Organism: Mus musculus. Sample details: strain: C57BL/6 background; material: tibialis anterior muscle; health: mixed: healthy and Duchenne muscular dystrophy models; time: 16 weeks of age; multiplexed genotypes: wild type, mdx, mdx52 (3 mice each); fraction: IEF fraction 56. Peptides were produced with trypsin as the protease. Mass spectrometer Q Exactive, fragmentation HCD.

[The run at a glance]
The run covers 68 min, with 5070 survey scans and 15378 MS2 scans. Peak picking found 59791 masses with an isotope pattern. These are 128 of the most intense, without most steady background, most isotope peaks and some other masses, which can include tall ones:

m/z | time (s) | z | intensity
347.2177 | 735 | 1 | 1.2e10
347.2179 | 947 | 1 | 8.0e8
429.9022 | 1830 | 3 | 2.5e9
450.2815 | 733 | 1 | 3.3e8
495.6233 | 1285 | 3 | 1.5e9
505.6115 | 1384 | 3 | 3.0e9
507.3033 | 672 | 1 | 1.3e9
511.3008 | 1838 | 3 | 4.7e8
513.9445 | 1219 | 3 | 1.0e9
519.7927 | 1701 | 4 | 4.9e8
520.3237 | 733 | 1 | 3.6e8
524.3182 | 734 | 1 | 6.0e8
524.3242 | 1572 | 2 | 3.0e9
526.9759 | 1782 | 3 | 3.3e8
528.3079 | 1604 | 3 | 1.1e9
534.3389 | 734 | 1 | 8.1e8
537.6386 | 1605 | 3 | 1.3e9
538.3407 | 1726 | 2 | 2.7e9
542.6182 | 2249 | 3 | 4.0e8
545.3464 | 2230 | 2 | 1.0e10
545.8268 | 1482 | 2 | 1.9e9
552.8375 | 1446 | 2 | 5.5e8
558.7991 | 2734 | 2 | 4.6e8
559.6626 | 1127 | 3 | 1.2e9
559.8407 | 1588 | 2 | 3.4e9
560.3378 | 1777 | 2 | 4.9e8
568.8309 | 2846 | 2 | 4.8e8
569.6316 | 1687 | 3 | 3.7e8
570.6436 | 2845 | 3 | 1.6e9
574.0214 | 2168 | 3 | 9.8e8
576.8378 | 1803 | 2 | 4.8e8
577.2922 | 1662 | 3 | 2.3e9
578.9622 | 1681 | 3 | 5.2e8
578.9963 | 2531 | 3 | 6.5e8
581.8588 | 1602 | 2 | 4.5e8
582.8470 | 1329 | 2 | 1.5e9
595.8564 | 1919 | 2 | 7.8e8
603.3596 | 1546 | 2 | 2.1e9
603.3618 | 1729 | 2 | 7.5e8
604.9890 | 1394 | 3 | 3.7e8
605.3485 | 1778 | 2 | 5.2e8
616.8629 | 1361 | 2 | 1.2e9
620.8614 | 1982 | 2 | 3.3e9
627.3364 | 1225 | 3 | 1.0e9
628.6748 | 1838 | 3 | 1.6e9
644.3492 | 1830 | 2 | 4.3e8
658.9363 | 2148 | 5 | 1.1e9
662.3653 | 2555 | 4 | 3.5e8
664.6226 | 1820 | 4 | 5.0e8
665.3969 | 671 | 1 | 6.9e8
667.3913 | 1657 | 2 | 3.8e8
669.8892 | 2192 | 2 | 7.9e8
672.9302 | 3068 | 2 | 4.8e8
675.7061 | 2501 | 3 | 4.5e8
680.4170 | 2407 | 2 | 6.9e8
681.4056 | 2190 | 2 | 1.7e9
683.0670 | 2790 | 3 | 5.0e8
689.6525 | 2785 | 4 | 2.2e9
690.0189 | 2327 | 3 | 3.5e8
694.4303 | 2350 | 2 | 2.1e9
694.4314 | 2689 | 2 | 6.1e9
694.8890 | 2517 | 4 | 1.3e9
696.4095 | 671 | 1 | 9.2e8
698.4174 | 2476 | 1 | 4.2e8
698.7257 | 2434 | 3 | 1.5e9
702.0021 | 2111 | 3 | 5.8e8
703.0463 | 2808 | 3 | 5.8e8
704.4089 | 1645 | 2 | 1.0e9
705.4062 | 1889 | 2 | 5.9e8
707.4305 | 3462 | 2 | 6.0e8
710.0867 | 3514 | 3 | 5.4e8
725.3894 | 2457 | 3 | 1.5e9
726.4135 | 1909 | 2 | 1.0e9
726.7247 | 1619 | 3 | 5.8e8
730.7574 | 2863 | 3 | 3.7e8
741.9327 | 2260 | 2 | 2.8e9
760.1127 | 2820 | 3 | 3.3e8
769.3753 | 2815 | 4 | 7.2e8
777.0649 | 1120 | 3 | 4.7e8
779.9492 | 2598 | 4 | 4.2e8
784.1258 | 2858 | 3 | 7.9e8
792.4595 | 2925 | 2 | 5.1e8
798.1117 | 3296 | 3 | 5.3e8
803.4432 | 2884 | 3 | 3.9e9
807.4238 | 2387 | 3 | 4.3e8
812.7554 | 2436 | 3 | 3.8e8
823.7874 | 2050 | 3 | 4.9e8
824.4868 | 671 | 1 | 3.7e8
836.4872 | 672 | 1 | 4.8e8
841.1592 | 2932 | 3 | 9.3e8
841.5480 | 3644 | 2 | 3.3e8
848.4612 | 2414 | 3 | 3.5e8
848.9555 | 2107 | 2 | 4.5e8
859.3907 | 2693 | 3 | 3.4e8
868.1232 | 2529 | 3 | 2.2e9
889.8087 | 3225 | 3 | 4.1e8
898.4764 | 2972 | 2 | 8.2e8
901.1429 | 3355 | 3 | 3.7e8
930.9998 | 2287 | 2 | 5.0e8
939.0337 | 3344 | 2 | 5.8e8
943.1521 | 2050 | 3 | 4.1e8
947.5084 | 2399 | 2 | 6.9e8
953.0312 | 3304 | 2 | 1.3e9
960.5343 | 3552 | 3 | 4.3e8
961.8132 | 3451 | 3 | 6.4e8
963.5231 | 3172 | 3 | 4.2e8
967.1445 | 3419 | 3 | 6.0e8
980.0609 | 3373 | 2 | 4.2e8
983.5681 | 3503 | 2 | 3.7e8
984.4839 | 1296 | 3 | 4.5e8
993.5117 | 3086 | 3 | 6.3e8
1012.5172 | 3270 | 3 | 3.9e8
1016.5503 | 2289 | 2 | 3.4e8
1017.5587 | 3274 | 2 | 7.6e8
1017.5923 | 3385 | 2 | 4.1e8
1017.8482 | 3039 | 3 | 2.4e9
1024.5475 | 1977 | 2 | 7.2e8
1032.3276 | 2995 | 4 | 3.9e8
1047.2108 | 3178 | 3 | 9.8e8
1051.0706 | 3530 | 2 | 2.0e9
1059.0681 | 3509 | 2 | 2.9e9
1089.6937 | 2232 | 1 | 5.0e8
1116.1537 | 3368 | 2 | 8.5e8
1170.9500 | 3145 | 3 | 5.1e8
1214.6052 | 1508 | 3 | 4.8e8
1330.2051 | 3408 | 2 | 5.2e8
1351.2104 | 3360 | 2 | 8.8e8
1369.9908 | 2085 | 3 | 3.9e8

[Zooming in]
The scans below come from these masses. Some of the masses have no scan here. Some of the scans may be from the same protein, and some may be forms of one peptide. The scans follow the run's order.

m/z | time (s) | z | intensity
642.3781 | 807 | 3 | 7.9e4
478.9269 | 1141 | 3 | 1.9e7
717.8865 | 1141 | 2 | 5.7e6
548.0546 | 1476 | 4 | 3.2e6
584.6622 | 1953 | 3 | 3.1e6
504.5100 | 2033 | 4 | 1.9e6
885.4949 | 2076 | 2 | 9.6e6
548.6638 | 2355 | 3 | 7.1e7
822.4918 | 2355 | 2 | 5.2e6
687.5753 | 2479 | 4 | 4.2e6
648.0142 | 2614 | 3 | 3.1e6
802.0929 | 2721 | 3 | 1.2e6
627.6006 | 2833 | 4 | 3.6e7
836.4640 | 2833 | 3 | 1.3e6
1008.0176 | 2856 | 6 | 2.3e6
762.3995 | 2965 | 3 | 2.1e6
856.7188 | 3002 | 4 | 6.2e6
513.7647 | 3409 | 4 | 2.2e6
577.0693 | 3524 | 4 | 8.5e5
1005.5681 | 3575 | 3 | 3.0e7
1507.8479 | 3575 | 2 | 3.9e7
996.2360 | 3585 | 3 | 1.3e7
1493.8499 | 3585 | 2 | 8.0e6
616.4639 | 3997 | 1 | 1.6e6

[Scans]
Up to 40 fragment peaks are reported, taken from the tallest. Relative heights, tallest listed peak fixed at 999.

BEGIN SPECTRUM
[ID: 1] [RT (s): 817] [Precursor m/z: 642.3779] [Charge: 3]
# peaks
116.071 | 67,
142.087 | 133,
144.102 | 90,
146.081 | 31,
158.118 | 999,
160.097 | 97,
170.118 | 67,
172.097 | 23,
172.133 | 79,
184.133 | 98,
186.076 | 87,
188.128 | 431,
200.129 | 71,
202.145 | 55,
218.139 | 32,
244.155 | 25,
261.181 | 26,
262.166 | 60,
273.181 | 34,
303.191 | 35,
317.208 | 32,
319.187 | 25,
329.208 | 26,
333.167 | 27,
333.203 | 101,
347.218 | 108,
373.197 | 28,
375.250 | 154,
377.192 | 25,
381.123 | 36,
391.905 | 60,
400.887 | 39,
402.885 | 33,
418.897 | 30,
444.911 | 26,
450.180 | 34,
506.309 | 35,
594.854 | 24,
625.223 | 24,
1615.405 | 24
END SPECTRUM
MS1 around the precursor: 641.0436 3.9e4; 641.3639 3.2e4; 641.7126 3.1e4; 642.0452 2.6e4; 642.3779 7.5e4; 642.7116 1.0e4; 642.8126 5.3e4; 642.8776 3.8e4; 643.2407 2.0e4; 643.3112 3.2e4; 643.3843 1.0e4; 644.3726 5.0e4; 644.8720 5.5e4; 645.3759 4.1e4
Fragment annotation: no ion series assigned
Candidate: no confident match

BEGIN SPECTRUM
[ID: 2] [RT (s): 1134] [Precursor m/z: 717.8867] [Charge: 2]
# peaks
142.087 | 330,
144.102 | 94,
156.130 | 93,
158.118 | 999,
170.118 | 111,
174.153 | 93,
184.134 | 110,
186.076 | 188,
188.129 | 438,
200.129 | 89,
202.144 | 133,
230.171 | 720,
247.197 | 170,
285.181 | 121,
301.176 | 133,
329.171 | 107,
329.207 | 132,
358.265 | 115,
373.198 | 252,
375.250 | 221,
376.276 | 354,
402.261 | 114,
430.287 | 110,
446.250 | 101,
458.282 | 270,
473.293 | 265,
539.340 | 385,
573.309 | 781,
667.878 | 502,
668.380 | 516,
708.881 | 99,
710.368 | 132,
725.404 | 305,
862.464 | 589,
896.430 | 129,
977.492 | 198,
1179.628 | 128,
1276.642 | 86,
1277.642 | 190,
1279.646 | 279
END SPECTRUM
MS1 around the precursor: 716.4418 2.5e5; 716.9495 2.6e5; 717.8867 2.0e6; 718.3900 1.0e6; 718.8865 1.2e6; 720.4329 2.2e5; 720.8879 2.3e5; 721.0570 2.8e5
Fragment annotation: y1 at 376.28; y2 at 539.34; y3 at 668.38; y4 at 725.40; y5 at 862.46; y6 at 977.49; b1 at 458.28; b2 at 573.31; b3 at 710.37; b5 at 896.43; y1-H2O at 358.27; a1 at 430.29; precursor-H2O^2 at 708.88; tag ion at 230.17
Candidate: [TMT6plex]-K[Succinyl]DHGEYK[TMT6plex] 90%
From: Myomesin 2 (Myom2, Q14BI5)

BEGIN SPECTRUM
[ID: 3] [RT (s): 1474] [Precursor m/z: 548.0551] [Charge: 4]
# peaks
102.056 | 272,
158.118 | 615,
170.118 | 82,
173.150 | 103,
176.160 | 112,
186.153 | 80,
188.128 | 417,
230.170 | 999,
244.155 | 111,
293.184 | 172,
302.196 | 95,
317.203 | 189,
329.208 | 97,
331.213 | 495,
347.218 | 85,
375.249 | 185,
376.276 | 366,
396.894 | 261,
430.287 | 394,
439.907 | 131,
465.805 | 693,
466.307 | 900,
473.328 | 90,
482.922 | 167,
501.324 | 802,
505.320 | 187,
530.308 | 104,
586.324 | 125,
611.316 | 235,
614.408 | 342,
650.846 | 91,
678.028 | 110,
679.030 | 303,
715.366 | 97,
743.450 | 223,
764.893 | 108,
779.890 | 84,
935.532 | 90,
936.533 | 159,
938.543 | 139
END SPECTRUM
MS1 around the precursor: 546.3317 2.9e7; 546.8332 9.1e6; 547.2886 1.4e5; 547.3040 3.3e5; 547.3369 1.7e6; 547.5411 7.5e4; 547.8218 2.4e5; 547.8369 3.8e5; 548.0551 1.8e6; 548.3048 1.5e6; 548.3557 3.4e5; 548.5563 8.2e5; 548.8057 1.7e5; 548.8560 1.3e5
Fragment annotation: y1 at 376.28; y2 at 505.32; y3^2 at 331.21; y7^3 at 396.89; y8^3 at 439.91; y9^3 at 482.92; b1 at 317.20; b2 at 430.29; b3 at 501.32; b4 at 614.41; b5 at 743.45; b11^2 at 764.89; y2-H2O^2 at 244.16; y7-NH3^2 at 586.32; y8-NH3^2 at 650.85; y9-NH3^2 at 715.37; y10-NH3^2 at 779.89; a3 at 473.33; immonium E at 102.06; tag ion at 230.17
Candidate: [TMT6plex]-SLALEEEQRQDREK[TMT6plex] 99%
From: Protein-cysteine N-palmitoyltransferase HHAT-like protein (Hhatl, Q9D1G3)

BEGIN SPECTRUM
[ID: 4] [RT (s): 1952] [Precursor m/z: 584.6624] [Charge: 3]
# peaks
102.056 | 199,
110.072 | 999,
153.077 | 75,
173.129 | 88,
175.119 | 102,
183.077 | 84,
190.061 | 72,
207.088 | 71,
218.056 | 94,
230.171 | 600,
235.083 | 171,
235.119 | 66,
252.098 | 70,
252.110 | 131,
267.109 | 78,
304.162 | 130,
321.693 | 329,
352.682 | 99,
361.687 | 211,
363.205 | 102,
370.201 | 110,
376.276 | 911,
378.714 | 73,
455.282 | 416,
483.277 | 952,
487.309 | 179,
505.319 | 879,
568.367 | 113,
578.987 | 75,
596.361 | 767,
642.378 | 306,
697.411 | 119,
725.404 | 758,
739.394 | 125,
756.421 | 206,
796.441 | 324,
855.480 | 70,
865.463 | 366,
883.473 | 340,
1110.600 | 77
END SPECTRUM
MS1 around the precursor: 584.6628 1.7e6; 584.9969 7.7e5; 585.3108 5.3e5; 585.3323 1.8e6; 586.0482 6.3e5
Fragment annotation: y1 at 376.28; y2 at 505.32; y3 at 642.38; y3^2 at 321.69; y4 at 756.42; y4^2 at 378.71; b3 at 483.28; b4 at 596.36; b5 at 725.40; b6 at 796.44; b7 at 883.47; b9 at 1110.60; y2-H2O at 487.31; y4-NH3 at 739.39; y4-NH3^2 at 370.20; b7-H2O at 865.46; a3 at 455.28; a4 at 568.37; a5 at 697.41; a7 at 855.48; precursor-NH3^3 at 578.99; NH internal at 252.11; HE internal at 267.11; immonium E at 102.06; immonium H at 110.07; tag ion at 230.17
Candidate: [TMT6plex]-D[Dehydrated]GVIEASINHEK[TMT6plex] 85%
From: 26S proteasome non-ATPase regulatory subunit 3 (Psmd3, P14685)

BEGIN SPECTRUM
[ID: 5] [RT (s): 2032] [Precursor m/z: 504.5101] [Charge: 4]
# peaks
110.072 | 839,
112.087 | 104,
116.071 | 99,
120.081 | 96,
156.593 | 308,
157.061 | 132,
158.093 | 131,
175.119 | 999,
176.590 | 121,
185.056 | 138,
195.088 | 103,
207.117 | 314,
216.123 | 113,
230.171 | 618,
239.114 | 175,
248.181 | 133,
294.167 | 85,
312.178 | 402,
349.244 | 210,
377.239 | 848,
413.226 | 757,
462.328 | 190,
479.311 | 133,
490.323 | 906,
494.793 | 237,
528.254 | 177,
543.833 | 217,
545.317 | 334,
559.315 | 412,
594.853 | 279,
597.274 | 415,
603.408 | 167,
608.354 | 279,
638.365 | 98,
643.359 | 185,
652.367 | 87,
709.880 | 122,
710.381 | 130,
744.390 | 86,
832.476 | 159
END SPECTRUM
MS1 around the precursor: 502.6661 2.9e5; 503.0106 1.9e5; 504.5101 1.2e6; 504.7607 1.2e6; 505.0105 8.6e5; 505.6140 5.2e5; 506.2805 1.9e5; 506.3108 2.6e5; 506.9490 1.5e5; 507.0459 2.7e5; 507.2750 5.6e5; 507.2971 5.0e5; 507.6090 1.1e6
Fragment annotation: y1 at 175.12; y2 at 312.18; y2^2 at 156.59; y3 at 413.23; y3^2 at 207.12; y4 at 528.25; y5 at 597.27; b1 at 377.24; b2 at 490.32; b3 at 603.41; b5 at 832.48; b6^2 at 494.79; b7^2 at 559.32; b9^2 at 652.37; b10^2 at 709.88; b11^2 at 744.39; y1-NH3 at 158.09; y2-H2O at 294.17; b9-H2O^2 at 643.36; a1 at 349.24; a2 at 462.33; DS[Dehydrated]-CO internal at 157.06; DS[Dehydrated] internal at 185.06; TH internal at 239.11; immonium H at 110.07; immonium R-NH3 at 112.09; immonium F at 120.08; tag ion at 230.17; b10^2 isotope at 710.38
Candidate: [TMT6plex]-FIINDREVSDS[Dehydrated]DTHR 80%; [TMT6plex]-FIINDREVSDSD[Dehydrated]THR 10%
From: Myomesin 2 (Myom2, Q14BI5)

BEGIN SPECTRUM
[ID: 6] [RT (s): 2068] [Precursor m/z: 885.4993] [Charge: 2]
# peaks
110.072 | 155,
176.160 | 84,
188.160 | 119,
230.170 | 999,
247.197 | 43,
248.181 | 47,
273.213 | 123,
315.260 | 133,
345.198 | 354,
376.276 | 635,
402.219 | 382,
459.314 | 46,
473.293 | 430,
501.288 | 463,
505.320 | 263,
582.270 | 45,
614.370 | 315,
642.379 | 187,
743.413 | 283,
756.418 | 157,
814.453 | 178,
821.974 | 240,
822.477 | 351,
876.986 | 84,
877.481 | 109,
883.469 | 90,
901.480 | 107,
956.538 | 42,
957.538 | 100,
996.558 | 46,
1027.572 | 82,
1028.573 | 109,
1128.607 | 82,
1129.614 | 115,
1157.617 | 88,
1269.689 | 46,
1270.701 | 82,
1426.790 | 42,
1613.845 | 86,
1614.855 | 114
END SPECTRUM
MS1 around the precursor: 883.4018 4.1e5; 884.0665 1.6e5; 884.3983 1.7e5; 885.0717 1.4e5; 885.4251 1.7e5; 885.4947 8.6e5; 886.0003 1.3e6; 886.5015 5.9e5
Compared with scan 4, the neutral mass is about 18.02 Da heavier. The peaks in common include that scan's y1, y2, y3 and y4. Shifted by that mass: scan 4's b3 to 501.29, b4 to 614.37, b5 to 743.41, b6 to 814.45, b7 to 901.48.
Fragment annotation: y1 at 376.28; y2 at 505.32; y3 at 642.38; y4 at 756.42; y6 at 956.54; y7 at 1027.57; y9 at 1269.69; b1 at 345.20; b2 at 402.22; b3 at 501.29; b4 at 614.37; b5 at 743.41; b6 at 814.45; b7 at 901.48; b9 at 1128.61; b7-H2O at 883.47; b8-H2O at 996.56; a3 at 473.29; precursor-NH3^2 at 876.99; immonium H at 110.07; tag ion at 230.17; precursor-NH3^2 isotope at 877.48
Candidate: [TMT6plex]-DGVIEASINHEK[TMT6plex] 99%
From: 26S proteasome non-ATPase regulatory subunit 3 (Psmd3, P14685)

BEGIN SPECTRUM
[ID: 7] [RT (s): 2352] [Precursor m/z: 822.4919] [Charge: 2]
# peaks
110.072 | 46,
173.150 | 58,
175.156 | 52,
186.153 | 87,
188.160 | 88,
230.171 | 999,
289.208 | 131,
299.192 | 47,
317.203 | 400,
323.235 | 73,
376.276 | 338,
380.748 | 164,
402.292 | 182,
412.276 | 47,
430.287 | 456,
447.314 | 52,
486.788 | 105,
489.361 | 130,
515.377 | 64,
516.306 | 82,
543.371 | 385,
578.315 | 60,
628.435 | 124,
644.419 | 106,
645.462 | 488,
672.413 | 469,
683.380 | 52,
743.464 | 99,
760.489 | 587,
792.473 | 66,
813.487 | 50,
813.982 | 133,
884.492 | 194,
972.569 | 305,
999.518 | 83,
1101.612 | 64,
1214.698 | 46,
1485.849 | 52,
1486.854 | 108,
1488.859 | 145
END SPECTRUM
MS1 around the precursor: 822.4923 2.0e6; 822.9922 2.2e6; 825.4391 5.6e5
Fragment annotation: y1 at 376.28; y2 at 489.36; y3 at 645.46; y4 at 760.49; y6 at 972.57; y6^2 at 486.79; y7 at 1101.61; y8 at 1214.70; b1 at 317.20; b2 at 430.29; b3 at 543.37; b4 at 672.41; b6 at 884.49; b7 at 999.52; b8^2 at 578.32; y3-NH3 at 628.44; y4-NH3 at 743.46; b2-H2O at 412.28; a1 at 289.21; a2 at 402.29; a3 at 515.38; a4 at 644.42; precursor-H2O^2 at 813.49; precursor-NH3^2 at 813.98; tag ion at 230.17
Candidate: [TMT6plex]-SLLEPDDRIK[TMT6plex] 99%
From: a variant or close relative of Titin (Ttn, A2ASS6)

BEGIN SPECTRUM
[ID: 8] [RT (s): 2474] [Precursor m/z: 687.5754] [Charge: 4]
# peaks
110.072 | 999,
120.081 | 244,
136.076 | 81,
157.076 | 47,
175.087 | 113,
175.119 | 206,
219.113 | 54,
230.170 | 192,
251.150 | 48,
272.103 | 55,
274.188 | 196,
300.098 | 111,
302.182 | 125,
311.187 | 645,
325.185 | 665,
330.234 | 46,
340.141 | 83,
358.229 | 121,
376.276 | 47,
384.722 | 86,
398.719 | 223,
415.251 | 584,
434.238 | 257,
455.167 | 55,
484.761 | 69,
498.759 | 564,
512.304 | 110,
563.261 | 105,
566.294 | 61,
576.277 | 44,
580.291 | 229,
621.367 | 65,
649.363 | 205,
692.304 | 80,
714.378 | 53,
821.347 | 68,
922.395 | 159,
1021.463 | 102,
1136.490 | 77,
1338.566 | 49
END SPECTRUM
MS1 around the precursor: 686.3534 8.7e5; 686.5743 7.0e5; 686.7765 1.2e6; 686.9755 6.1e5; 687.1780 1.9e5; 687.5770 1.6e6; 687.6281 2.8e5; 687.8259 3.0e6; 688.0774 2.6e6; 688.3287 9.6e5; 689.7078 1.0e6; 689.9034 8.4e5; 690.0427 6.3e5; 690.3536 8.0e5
Fragment annotation: y1 at 175.12; y2 at 274.19; y4 at 563.26; y5 at 692.30; y6 at 821.35; y7 at 922.40; y8 at 1021.46; y9 at 1136.49; y10 at 1338.57; b1 at 358.23; b2 at 415.25; b3 at 512.30; b4 at 649.36; b4^2 at 325.19; b5^2 at 398.72; b6^2 at 434.24; b7^2 at 498.76; b8^2 at 580.29; b12^3 at 576.28; a1 at 330.23; a4 at 621.37; FA internal at 219.11; LH internal at 251.15; HW[Oxidation] internal at 340.14; HW[Oxidation]D internal at 455.17; immonium H at 110.07; immonium F at 120.08; immonium Y at 136.08; tag ion at 230.17
Candidate: [TMT6plex]-QGPHFAEYLHW[Oxidation]DVTEEC[Carbamidomethyl]EVR 75%
From: Myomesin 2 (Myom2, Q14BI5), if the peptide is right

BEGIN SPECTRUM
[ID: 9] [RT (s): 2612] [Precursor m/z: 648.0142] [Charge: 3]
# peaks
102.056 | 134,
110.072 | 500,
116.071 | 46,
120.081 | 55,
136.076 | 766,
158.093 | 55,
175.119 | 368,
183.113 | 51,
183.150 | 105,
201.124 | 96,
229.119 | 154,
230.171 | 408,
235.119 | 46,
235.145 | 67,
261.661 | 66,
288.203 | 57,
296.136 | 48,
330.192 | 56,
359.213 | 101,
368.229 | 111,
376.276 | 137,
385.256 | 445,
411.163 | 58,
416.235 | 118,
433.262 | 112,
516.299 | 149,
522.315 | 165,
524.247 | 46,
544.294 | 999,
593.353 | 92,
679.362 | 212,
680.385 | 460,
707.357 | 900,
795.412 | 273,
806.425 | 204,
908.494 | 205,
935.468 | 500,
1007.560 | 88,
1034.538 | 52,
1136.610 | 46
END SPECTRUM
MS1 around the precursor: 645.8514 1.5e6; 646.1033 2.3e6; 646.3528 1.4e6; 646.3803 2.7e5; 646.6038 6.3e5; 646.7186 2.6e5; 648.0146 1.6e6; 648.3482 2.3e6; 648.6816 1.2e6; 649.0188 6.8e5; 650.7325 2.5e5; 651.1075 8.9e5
Fragment annotation: y1 at 175.12; y2 at 288.20; y3 at 385.26; y4 at 522.32; y4^2 at 261.66; y5 at 593.35; y6 at 680.39; y7 at 795.41; y8 at 908.49; y9 at 1007.56; y10 at 1136.61; b1 at 359.21; b2 at 416.24; b3 at 544.29; b4 at 707.36; b5 at 806.43; b6 at 935.47; b7 at 1034.54; y1-NH3 at 158.09; y3-NH3 at 368.23; a3 at 516.30; a4 at 679.36; VE-CO internal at 201.12; VE internal at 229.12; HP internal at 235.12; SAH internal at 296.14; DSAH internal at 411.16; immonium E at 102.06; immonium H at 110.07; immonium Y at 136.08; tag ion at 230.17
Candidate: [TMT6plex]-EGQYVEVLDSAHPLR 99%
From: Obscurin (Obscn, A2AAJ9)

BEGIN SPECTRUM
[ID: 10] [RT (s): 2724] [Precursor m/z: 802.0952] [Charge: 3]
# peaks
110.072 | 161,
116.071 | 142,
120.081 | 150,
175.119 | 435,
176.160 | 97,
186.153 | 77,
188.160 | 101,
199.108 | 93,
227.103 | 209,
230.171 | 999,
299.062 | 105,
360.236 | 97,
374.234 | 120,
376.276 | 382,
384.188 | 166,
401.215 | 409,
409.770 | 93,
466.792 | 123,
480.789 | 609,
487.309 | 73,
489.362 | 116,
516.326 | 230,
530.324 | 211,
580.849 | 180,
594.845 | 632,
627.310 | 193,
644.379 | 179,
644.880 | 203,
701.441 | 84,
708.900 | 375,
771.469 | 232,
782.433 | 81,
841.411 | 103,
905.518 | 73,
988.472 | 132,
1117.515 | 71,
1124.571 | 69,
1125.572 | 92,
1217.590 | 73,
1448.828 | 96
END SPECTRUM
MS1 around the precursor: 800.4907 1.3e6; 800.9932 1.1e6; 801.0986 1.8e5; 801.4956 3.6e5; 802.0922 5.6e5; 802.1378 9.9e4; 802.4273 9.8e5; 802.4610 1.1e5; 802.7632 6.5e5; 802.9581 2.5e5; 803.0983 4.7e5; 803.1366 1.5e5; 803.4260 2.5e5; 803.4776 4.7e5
Fragment annotation: y1 at 175.12; y3 at 401.22; y5 at 627.31; y7 at 841.41; y8 at 988.47; y9 at 1117.52; b2^2 at 374.23; b4^2 at 480.79; b5^2 at 530.32; b6^2 at 594.85; b7^2 at 644.38; b8^2 at 708.90; b9^2 at 782.43; y3-NH3 at 384.19; PE-CO internal at 199.11; PE internal at 227.10; immonium F at 120.08; tag ion at 230.17; b7^2 isotope at 644.88
Candidate: [TMT6plex]-C[Carbamidomethyl]K[TMT6plex]VNVEVEFAE[Methyl]PEPER 85%
From: Titin (Ttn, A2ASS6)

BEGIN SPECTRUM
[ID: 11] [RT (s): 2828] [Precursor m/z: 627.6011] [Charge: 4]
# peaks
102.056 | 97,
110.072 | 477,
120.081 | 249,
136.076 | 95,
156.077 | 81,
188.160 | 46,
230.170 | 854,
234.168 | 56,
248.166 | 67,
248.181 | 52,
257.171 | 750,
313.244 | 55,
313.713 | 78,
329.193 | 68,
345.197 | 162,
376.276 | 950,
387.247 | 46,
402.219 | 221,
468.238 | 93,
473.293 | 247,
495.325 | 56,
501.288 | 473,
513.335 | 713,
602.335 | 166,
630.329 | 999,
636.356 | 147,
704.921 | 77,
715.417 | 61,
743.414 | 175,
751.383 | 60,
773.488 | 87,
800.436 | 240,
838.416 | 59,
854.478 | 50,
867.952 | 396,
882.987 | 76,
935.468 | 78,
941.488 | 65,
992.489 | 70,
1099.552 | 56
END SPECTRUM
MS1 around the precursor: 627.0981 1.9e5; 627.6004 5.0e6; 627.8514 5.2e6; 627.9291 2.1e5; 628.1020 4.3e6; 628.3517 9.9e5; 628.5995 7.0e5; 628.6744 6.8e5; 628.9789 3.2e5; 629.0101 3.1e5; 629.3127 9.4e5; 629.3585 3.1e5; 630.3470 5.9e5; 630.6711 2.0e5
Fragment annotation: y1 at 376.28; y2 at 513.34; y2^2 at 257.17; y3^2 at 313.71; y4 at 773.49; y4^2 at 387.25; y7^2 at 704.92; y10^2 at 854.48; y11^2 at 882.99; b1 at 345.20; b2 at 402.22; b3 at 501.29; b4 at 630.33; b5 at 743.41; b6 at 800.44; b9 at 1099.55; b12^2 at 867.95; b13^2 at 941.49; y2-H2O at 495.33; a3 at 473.29; a4 at 602.34; a5 at 715.42; DK[TMT6plex]Y internal at 636.36; DK[TMT6plex]YD internal at 751.38; PSDK[TMT6plex]YD internal at 935.47; immonium E at 102.06; immonium H at 110.07; immonium F at 120.08; immonium Y at 136.08; tag ion at 230.17
Candidate: [TMT6plex]-DGVELGPSDK[TMT6plex]YDFLHK[TMT6plex] 99%
From: Obscurin (Obscn, A2AAJ9)

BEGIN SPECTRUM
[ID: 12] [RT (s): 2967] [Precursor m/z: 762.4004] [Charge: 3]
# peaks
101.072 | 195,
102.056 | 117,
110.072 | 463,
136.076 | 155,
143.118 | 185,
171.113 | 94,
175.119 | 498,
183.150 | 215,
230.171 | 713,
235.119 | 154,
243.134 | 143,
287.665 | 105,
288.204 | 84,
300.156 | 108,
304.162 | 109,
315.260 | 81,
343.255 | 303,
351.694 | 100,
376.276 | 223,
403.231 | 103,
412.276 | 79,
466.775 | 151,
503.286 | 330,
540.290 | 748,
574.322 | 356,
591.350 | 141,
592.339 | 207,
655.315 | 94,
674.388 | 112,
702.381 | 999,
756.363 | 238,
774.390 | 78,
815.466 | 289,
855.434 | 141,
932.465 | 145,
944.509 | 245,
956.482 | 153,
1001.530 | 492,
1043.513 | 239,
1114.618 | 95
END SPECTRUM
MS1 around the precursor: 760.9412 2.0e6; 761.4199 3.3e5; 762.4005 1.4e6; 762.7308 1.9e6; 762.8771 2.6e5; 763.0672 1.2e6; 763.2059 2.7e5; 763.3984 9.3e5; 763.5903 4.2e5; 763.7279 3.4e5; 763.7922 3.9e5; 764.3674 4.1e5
Fragment annotation: y1 at 175.12; y2 at 304.16; y3 at 403.23; y4 at 540.29; y5 at 655.32; y6 at 756.36; y7 at 855.43; y8 at 956.48; y9 at 1043.51; b1 at 343.26; b2 at 503.29; b3 at 574.32; b4 at 702.38; b5 at 815.47; b6 at 944.51; b7 at 1001.53; b8 at 1114.62; a1 at 315.26; a4 at 674.39; GL-CO internal at 143.12; GL internal at 171.11; LE internal at 243.13; LEG internal at 300.16; immonium Q at 101.07; immonium E at 102.06; immonium H at 110.07; tag ion at 230.17
Candidate: [TMT6plex]-LC[Carbamidomethyl]AQLEGLQSTVTDHVER 99%
From: Enhancer of mRNA-decapping protein 4 (Edc4, Q3UJB9)

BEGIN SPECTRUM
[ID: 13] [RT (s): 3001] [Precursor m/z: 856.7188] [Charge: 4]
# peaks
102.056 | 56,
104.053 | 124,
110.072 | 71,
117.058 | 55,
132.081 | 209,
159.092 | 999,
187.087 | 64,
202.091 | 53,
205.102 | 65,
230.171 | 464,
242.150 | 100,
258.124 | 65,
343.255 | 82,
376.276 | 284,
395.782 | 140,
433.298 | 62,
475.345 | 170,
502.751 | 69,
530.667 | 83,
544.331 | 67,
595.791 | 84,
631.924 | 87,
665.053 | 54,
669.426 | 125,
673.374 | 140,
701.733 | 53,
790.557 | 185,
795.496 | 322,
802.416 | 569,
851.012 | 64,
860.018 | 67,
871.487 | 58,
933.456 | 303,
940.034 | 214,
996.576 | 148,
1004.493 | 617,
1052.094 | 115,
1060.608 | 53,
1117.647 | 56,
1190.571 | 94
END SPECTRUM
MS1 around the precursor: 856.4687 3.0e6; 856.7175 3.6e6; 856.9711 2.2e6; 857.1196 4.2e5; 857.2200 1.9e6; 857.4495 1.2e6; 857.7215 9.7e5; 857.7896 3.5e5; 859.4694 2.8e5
Fragment annotation: y1 at 376.28; y2 at 433.30; y3 at 790.56; y3^2 at 395.78; y5^2 at 631.92; y8^2 at 795.50; y8^3 at 530.67; y9^2 at 860.02; y10^2 at 940.03; y11^2 at 996.58; y12^2 at 1060.61; b1 at 343.26; b4 at 544.33; b5 at 673.37; b6 at 802.42; b7 at 933.46; b8 at 1004.49; b9 at 1190.57; y9-H2O^2 at 851.01; y12-NH3^2 at 1052.09; LQ internal at 242.15; AW internal at 258.12; immonium E at 102.06; immonium M at 104.05; immonium W at 159.09; tag ion at 230.17
Candidate: [TMT6plex]-IGGSEEMAWLQIC[Carbamidomethyl]EPTEK[TMT6plex]DK[TMT6plex]GK[TMT6plex] picked at isotope +1 99%
From: Myomesin 2 (Myom2, Q14BI5)

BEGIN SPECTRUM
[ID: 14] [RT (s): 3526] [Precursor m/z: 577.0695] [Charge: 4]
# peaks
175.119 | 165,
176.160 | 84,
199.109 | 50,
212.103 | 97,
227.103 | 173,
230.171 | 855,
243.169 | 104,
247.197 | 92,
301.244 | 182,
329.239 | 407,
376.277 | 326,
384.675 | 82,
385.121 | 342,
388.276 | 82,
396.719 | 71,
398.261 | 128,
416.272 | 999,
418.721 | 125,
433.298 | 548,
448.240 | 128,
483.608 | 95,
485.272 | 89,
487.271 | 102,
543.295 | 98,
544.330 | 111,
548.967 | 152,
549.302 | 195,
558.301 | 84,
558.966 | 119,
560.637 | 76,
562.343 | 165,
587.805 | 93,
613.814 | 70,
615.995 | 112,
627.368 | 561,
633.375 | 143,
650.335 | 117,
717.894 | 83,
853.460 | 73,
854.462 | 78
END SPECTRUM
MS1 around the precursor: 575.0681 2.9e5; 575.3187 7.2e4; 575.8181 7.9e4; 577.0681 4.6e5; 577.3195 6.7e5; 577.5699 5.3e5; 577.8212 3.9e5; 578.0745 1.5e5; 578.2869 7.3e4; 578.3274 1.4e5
Fragment annotation: no ion series assigned
Candidate: not identified

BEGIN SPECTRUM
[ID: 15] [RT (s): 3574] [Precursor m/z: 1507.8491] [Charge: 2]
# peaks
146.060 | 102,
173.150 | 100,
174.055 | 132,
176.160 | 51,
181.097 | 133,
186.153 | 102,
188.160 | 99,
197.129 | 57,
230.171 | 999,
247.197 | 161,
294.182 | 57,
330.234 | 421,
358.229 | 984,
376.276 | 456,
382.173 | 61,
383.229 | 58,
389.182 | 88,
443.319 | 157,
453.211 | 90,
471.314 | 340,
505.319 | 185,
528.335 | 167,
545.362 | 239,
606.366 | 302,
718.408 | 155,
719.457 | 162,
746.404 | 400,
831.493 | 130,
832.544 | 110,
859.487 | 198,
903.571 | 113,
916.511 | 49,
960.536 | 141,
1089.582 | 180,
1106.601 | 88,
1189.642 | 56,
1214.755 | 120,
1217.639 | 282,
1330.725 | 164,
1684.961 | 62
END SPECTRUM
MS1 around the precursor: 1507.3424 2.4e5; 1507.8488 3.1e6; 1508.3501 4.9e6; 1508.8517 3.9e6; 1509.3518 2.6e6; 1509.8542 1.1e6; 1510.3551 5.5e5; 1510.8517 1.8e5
Fragment annotation: y1 at 376.28; y2 at 505.32; y3 at 606.37; y4 at 719.46; y6 at 903.57; y9 at 1214.76; y15 at 1684.96; b1 at 358.23; b2 at 471.31; b3 at 528.34; b4 at 746.40; b5 at 859.49; b6 at 960.54; b7 at 1089.58; b8 at 1217.64; b9 at 1330.73; a1 at 330.23; a2 at 443.32; a4 at 718.41; a5 at 831.49; a8 at 1189.64; APTL internal at 383.23; IGW[Dioxidation] internal at 389.18; tag ion at 230.17
Candidate: [TMT6plex]-QIGW[Dioxidation]LTEQLPSGGTAPTLALLTEK[TMT6plex] 90%
From: Alpha-1-syntrophin (Snta1, Q61234)

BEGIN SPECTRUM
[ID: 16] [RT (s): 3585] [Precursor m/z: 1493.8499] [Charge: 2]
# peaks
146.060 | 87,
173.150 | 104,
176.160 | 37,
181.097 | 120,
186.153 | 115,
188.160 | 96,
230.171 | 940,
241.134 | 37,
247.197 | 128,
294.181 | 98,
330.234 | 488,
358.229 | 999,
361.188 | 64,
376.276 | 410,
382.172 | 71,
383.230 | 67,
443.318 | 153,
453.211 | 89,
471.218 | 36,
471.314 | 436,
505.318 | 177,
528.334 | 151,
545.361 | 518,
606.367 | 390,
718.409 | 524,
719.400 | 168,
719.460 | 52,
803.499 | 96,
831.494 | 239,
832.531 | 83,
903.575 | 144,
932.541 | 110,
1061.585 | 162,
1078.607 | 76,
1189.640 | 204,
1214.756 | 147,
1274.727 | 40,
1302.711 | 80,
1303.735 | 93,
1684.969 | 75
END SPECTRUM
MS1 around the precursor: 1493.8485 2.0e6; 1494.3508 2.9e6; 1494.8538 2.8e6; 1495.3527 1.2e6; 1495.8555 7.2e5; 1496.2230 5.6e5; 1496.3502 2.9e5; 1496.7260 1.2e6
Against scan 15, this peptide measures about 28.00 Da lighter. The peaks in common include that scan's b2, b3, y1, y2, y3, y6, y9 and y15. Moved by the same mass: scan 15's b4 to 718.41, b5 to 831.49, b6 to 932.54, b7 to 1061.59, b8 to 1189.64.
Fragment annotation: y1 at 376.28; y2 at 505.32; y3 at 606.37; y5 at 832.53; y6 at 903.58; y9 at 1214.76; y15 at 1684.97; y19^2 at 1078.61; b1 at 358.23; b2 at 471.31; b3 at 528.33; b4 at 718.41; b5 at 831.49; b6 at 932.54; b7 at 1061.59; b8 at 1189.64; a1 at 330.23; a2 at 443.32; a5 at 803.50; IGW[Trp->Kynurenin] internal at 361.19; APTL internal at 383.23; PSGGTA internal at 471.22; tag ion at 230.17
Candidate: [TMT6plex]-QIGW[Trp->Kynurenin]LTEQLPSGGTAPTLALLTEK[TMT6plex] 90%
From: Alpha-1-syntrophin (Snta1, Q61234)

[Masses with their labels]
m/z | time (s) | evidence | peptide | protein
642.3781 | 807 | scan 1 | unknown | -
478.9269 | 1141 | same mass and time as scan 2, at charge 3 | [TMT6plex]-K[Succinyl]DHGEYK[TMT6plex] | Myom2
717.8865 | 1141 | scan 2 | [TMT6plex]-K[Succinyl]DHGEYK[TMT6plex] | Myom2
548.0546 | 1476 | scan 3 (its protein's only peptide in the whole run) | [TMT6plex]-SLALEEEQRQDREK[TMT6plex] | Hhatl (rests on one peptide)
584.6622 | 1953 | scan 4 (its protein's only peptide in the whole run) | [TMT6plex]-D[Dehydrated]GVIEASINHEK[TMT6plex] | Psmd3 (rests on one peptide)
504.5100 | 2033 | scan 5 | [TMT6plex]-FIINDREVSDS[Dehydrated]DTHR (site uncertain) | Myom2
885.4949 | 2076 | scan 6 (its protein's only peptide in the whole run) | [TMT6plex]-DGVIEASINHEK[TMT6plex] | Psmd3 (rests on one peptide)
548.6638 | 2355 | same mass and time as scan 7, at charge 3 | [TMT6plex]-SLLEPDDRIK[TMT6plex] | a variant or close relative of Ttn
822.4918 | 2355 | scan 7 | [TMT6plex]-SLLEPDDRIK[TMT6plex] | a variant or close relative of Ttn
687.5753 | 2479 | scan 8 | [TMT6plex]-QGPHFAEYLHW[Oxidation]DVTEEC[Carbamidomethyl]EVR (uncertain) | Myom2, if the peptide is right
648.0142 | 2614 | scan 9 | [TMT6plex]-EGQYVEVLDSAHPLR | Obscn
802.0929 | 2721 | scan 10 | [TMT6plex]-C[Carbamidomethyl]K[TMT6plex]VNVEVEFAE[Methyl]PEPER | Ttn
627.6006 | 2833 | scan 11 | [TMT6plex]-DGVELGPSDK[TMT6plex]YDFLHK[TMT6plex] | Obscn
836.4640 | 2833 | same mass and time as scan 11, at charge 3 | [TMT6plex]-DGVELGPSDK[TMT6plex]YDFLHK[TMT6plex] | Obscn
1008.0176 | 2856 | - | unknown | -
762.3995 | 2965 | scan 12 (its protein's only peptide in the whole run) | [TMT6plex]-LC[Carbamidomethyl]AQLEGLQSTVTDHVER | Edc4 (rests on one peptide)
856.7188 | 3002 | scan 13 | [TMT6plex]-IGGSEEMAWLQIC[Carbamidomethyl]EPTEK[TMT6plex]DK[TMT6plex]GK[TMT6plex] picked at isotope +1 | Myom2
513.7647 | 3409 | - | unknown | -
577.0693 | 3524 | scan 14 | unknown | -
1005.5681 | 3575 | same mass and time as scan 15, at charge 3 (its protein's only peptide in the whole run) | [TMT6plex]-QIGW[Dioxidation]LTEQLPSGGTAPTLALLTEK[TMT6plex] | Snta1 (rests on one peptide)
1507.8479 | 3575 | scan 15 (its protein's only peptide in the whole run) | [TMT6plex]-QIGW[Dioxidation]LTEQLPSGGTAPTLALLTEK[TMT6plex] | Snta1 (rests on one peptide)
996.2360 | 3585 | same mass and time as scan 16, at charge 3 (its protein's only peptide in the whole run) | [TMT6plex]-QIGW[Trp->Kynurenin]LTEQLPSGGTAPTLALLTEK[TMT6plex] | Snta1 (rests on one peptide)
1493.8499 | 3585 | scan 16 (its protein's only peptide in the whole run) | [TMT6plex]-QIGW[Trp->Kynurenin]LTEQLPSGGTAPTLALLTEK[TMT6plex] | Snta1 (rests on one peptide)
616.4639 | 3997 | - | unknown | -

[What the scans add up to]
- Scans 2, 5 and 13: 3 peptides of Myomesin 2 (Myom2, Q14BI5). These scans cover residues 1049-1063, 1193-1199 and 1279-1300 of its 1463 residues. Scan 8 may belong here too.
- Scans 7 and 10: 2 peptides of Titin (Ttn, A2ASS6) or of its close relatives.
- Scans 9 and 11: 2 peptides of Obscurin (Obscn, A2AAJ9). These scans cover residues 3114-3129 and 6574-6588 of its 8886 residues.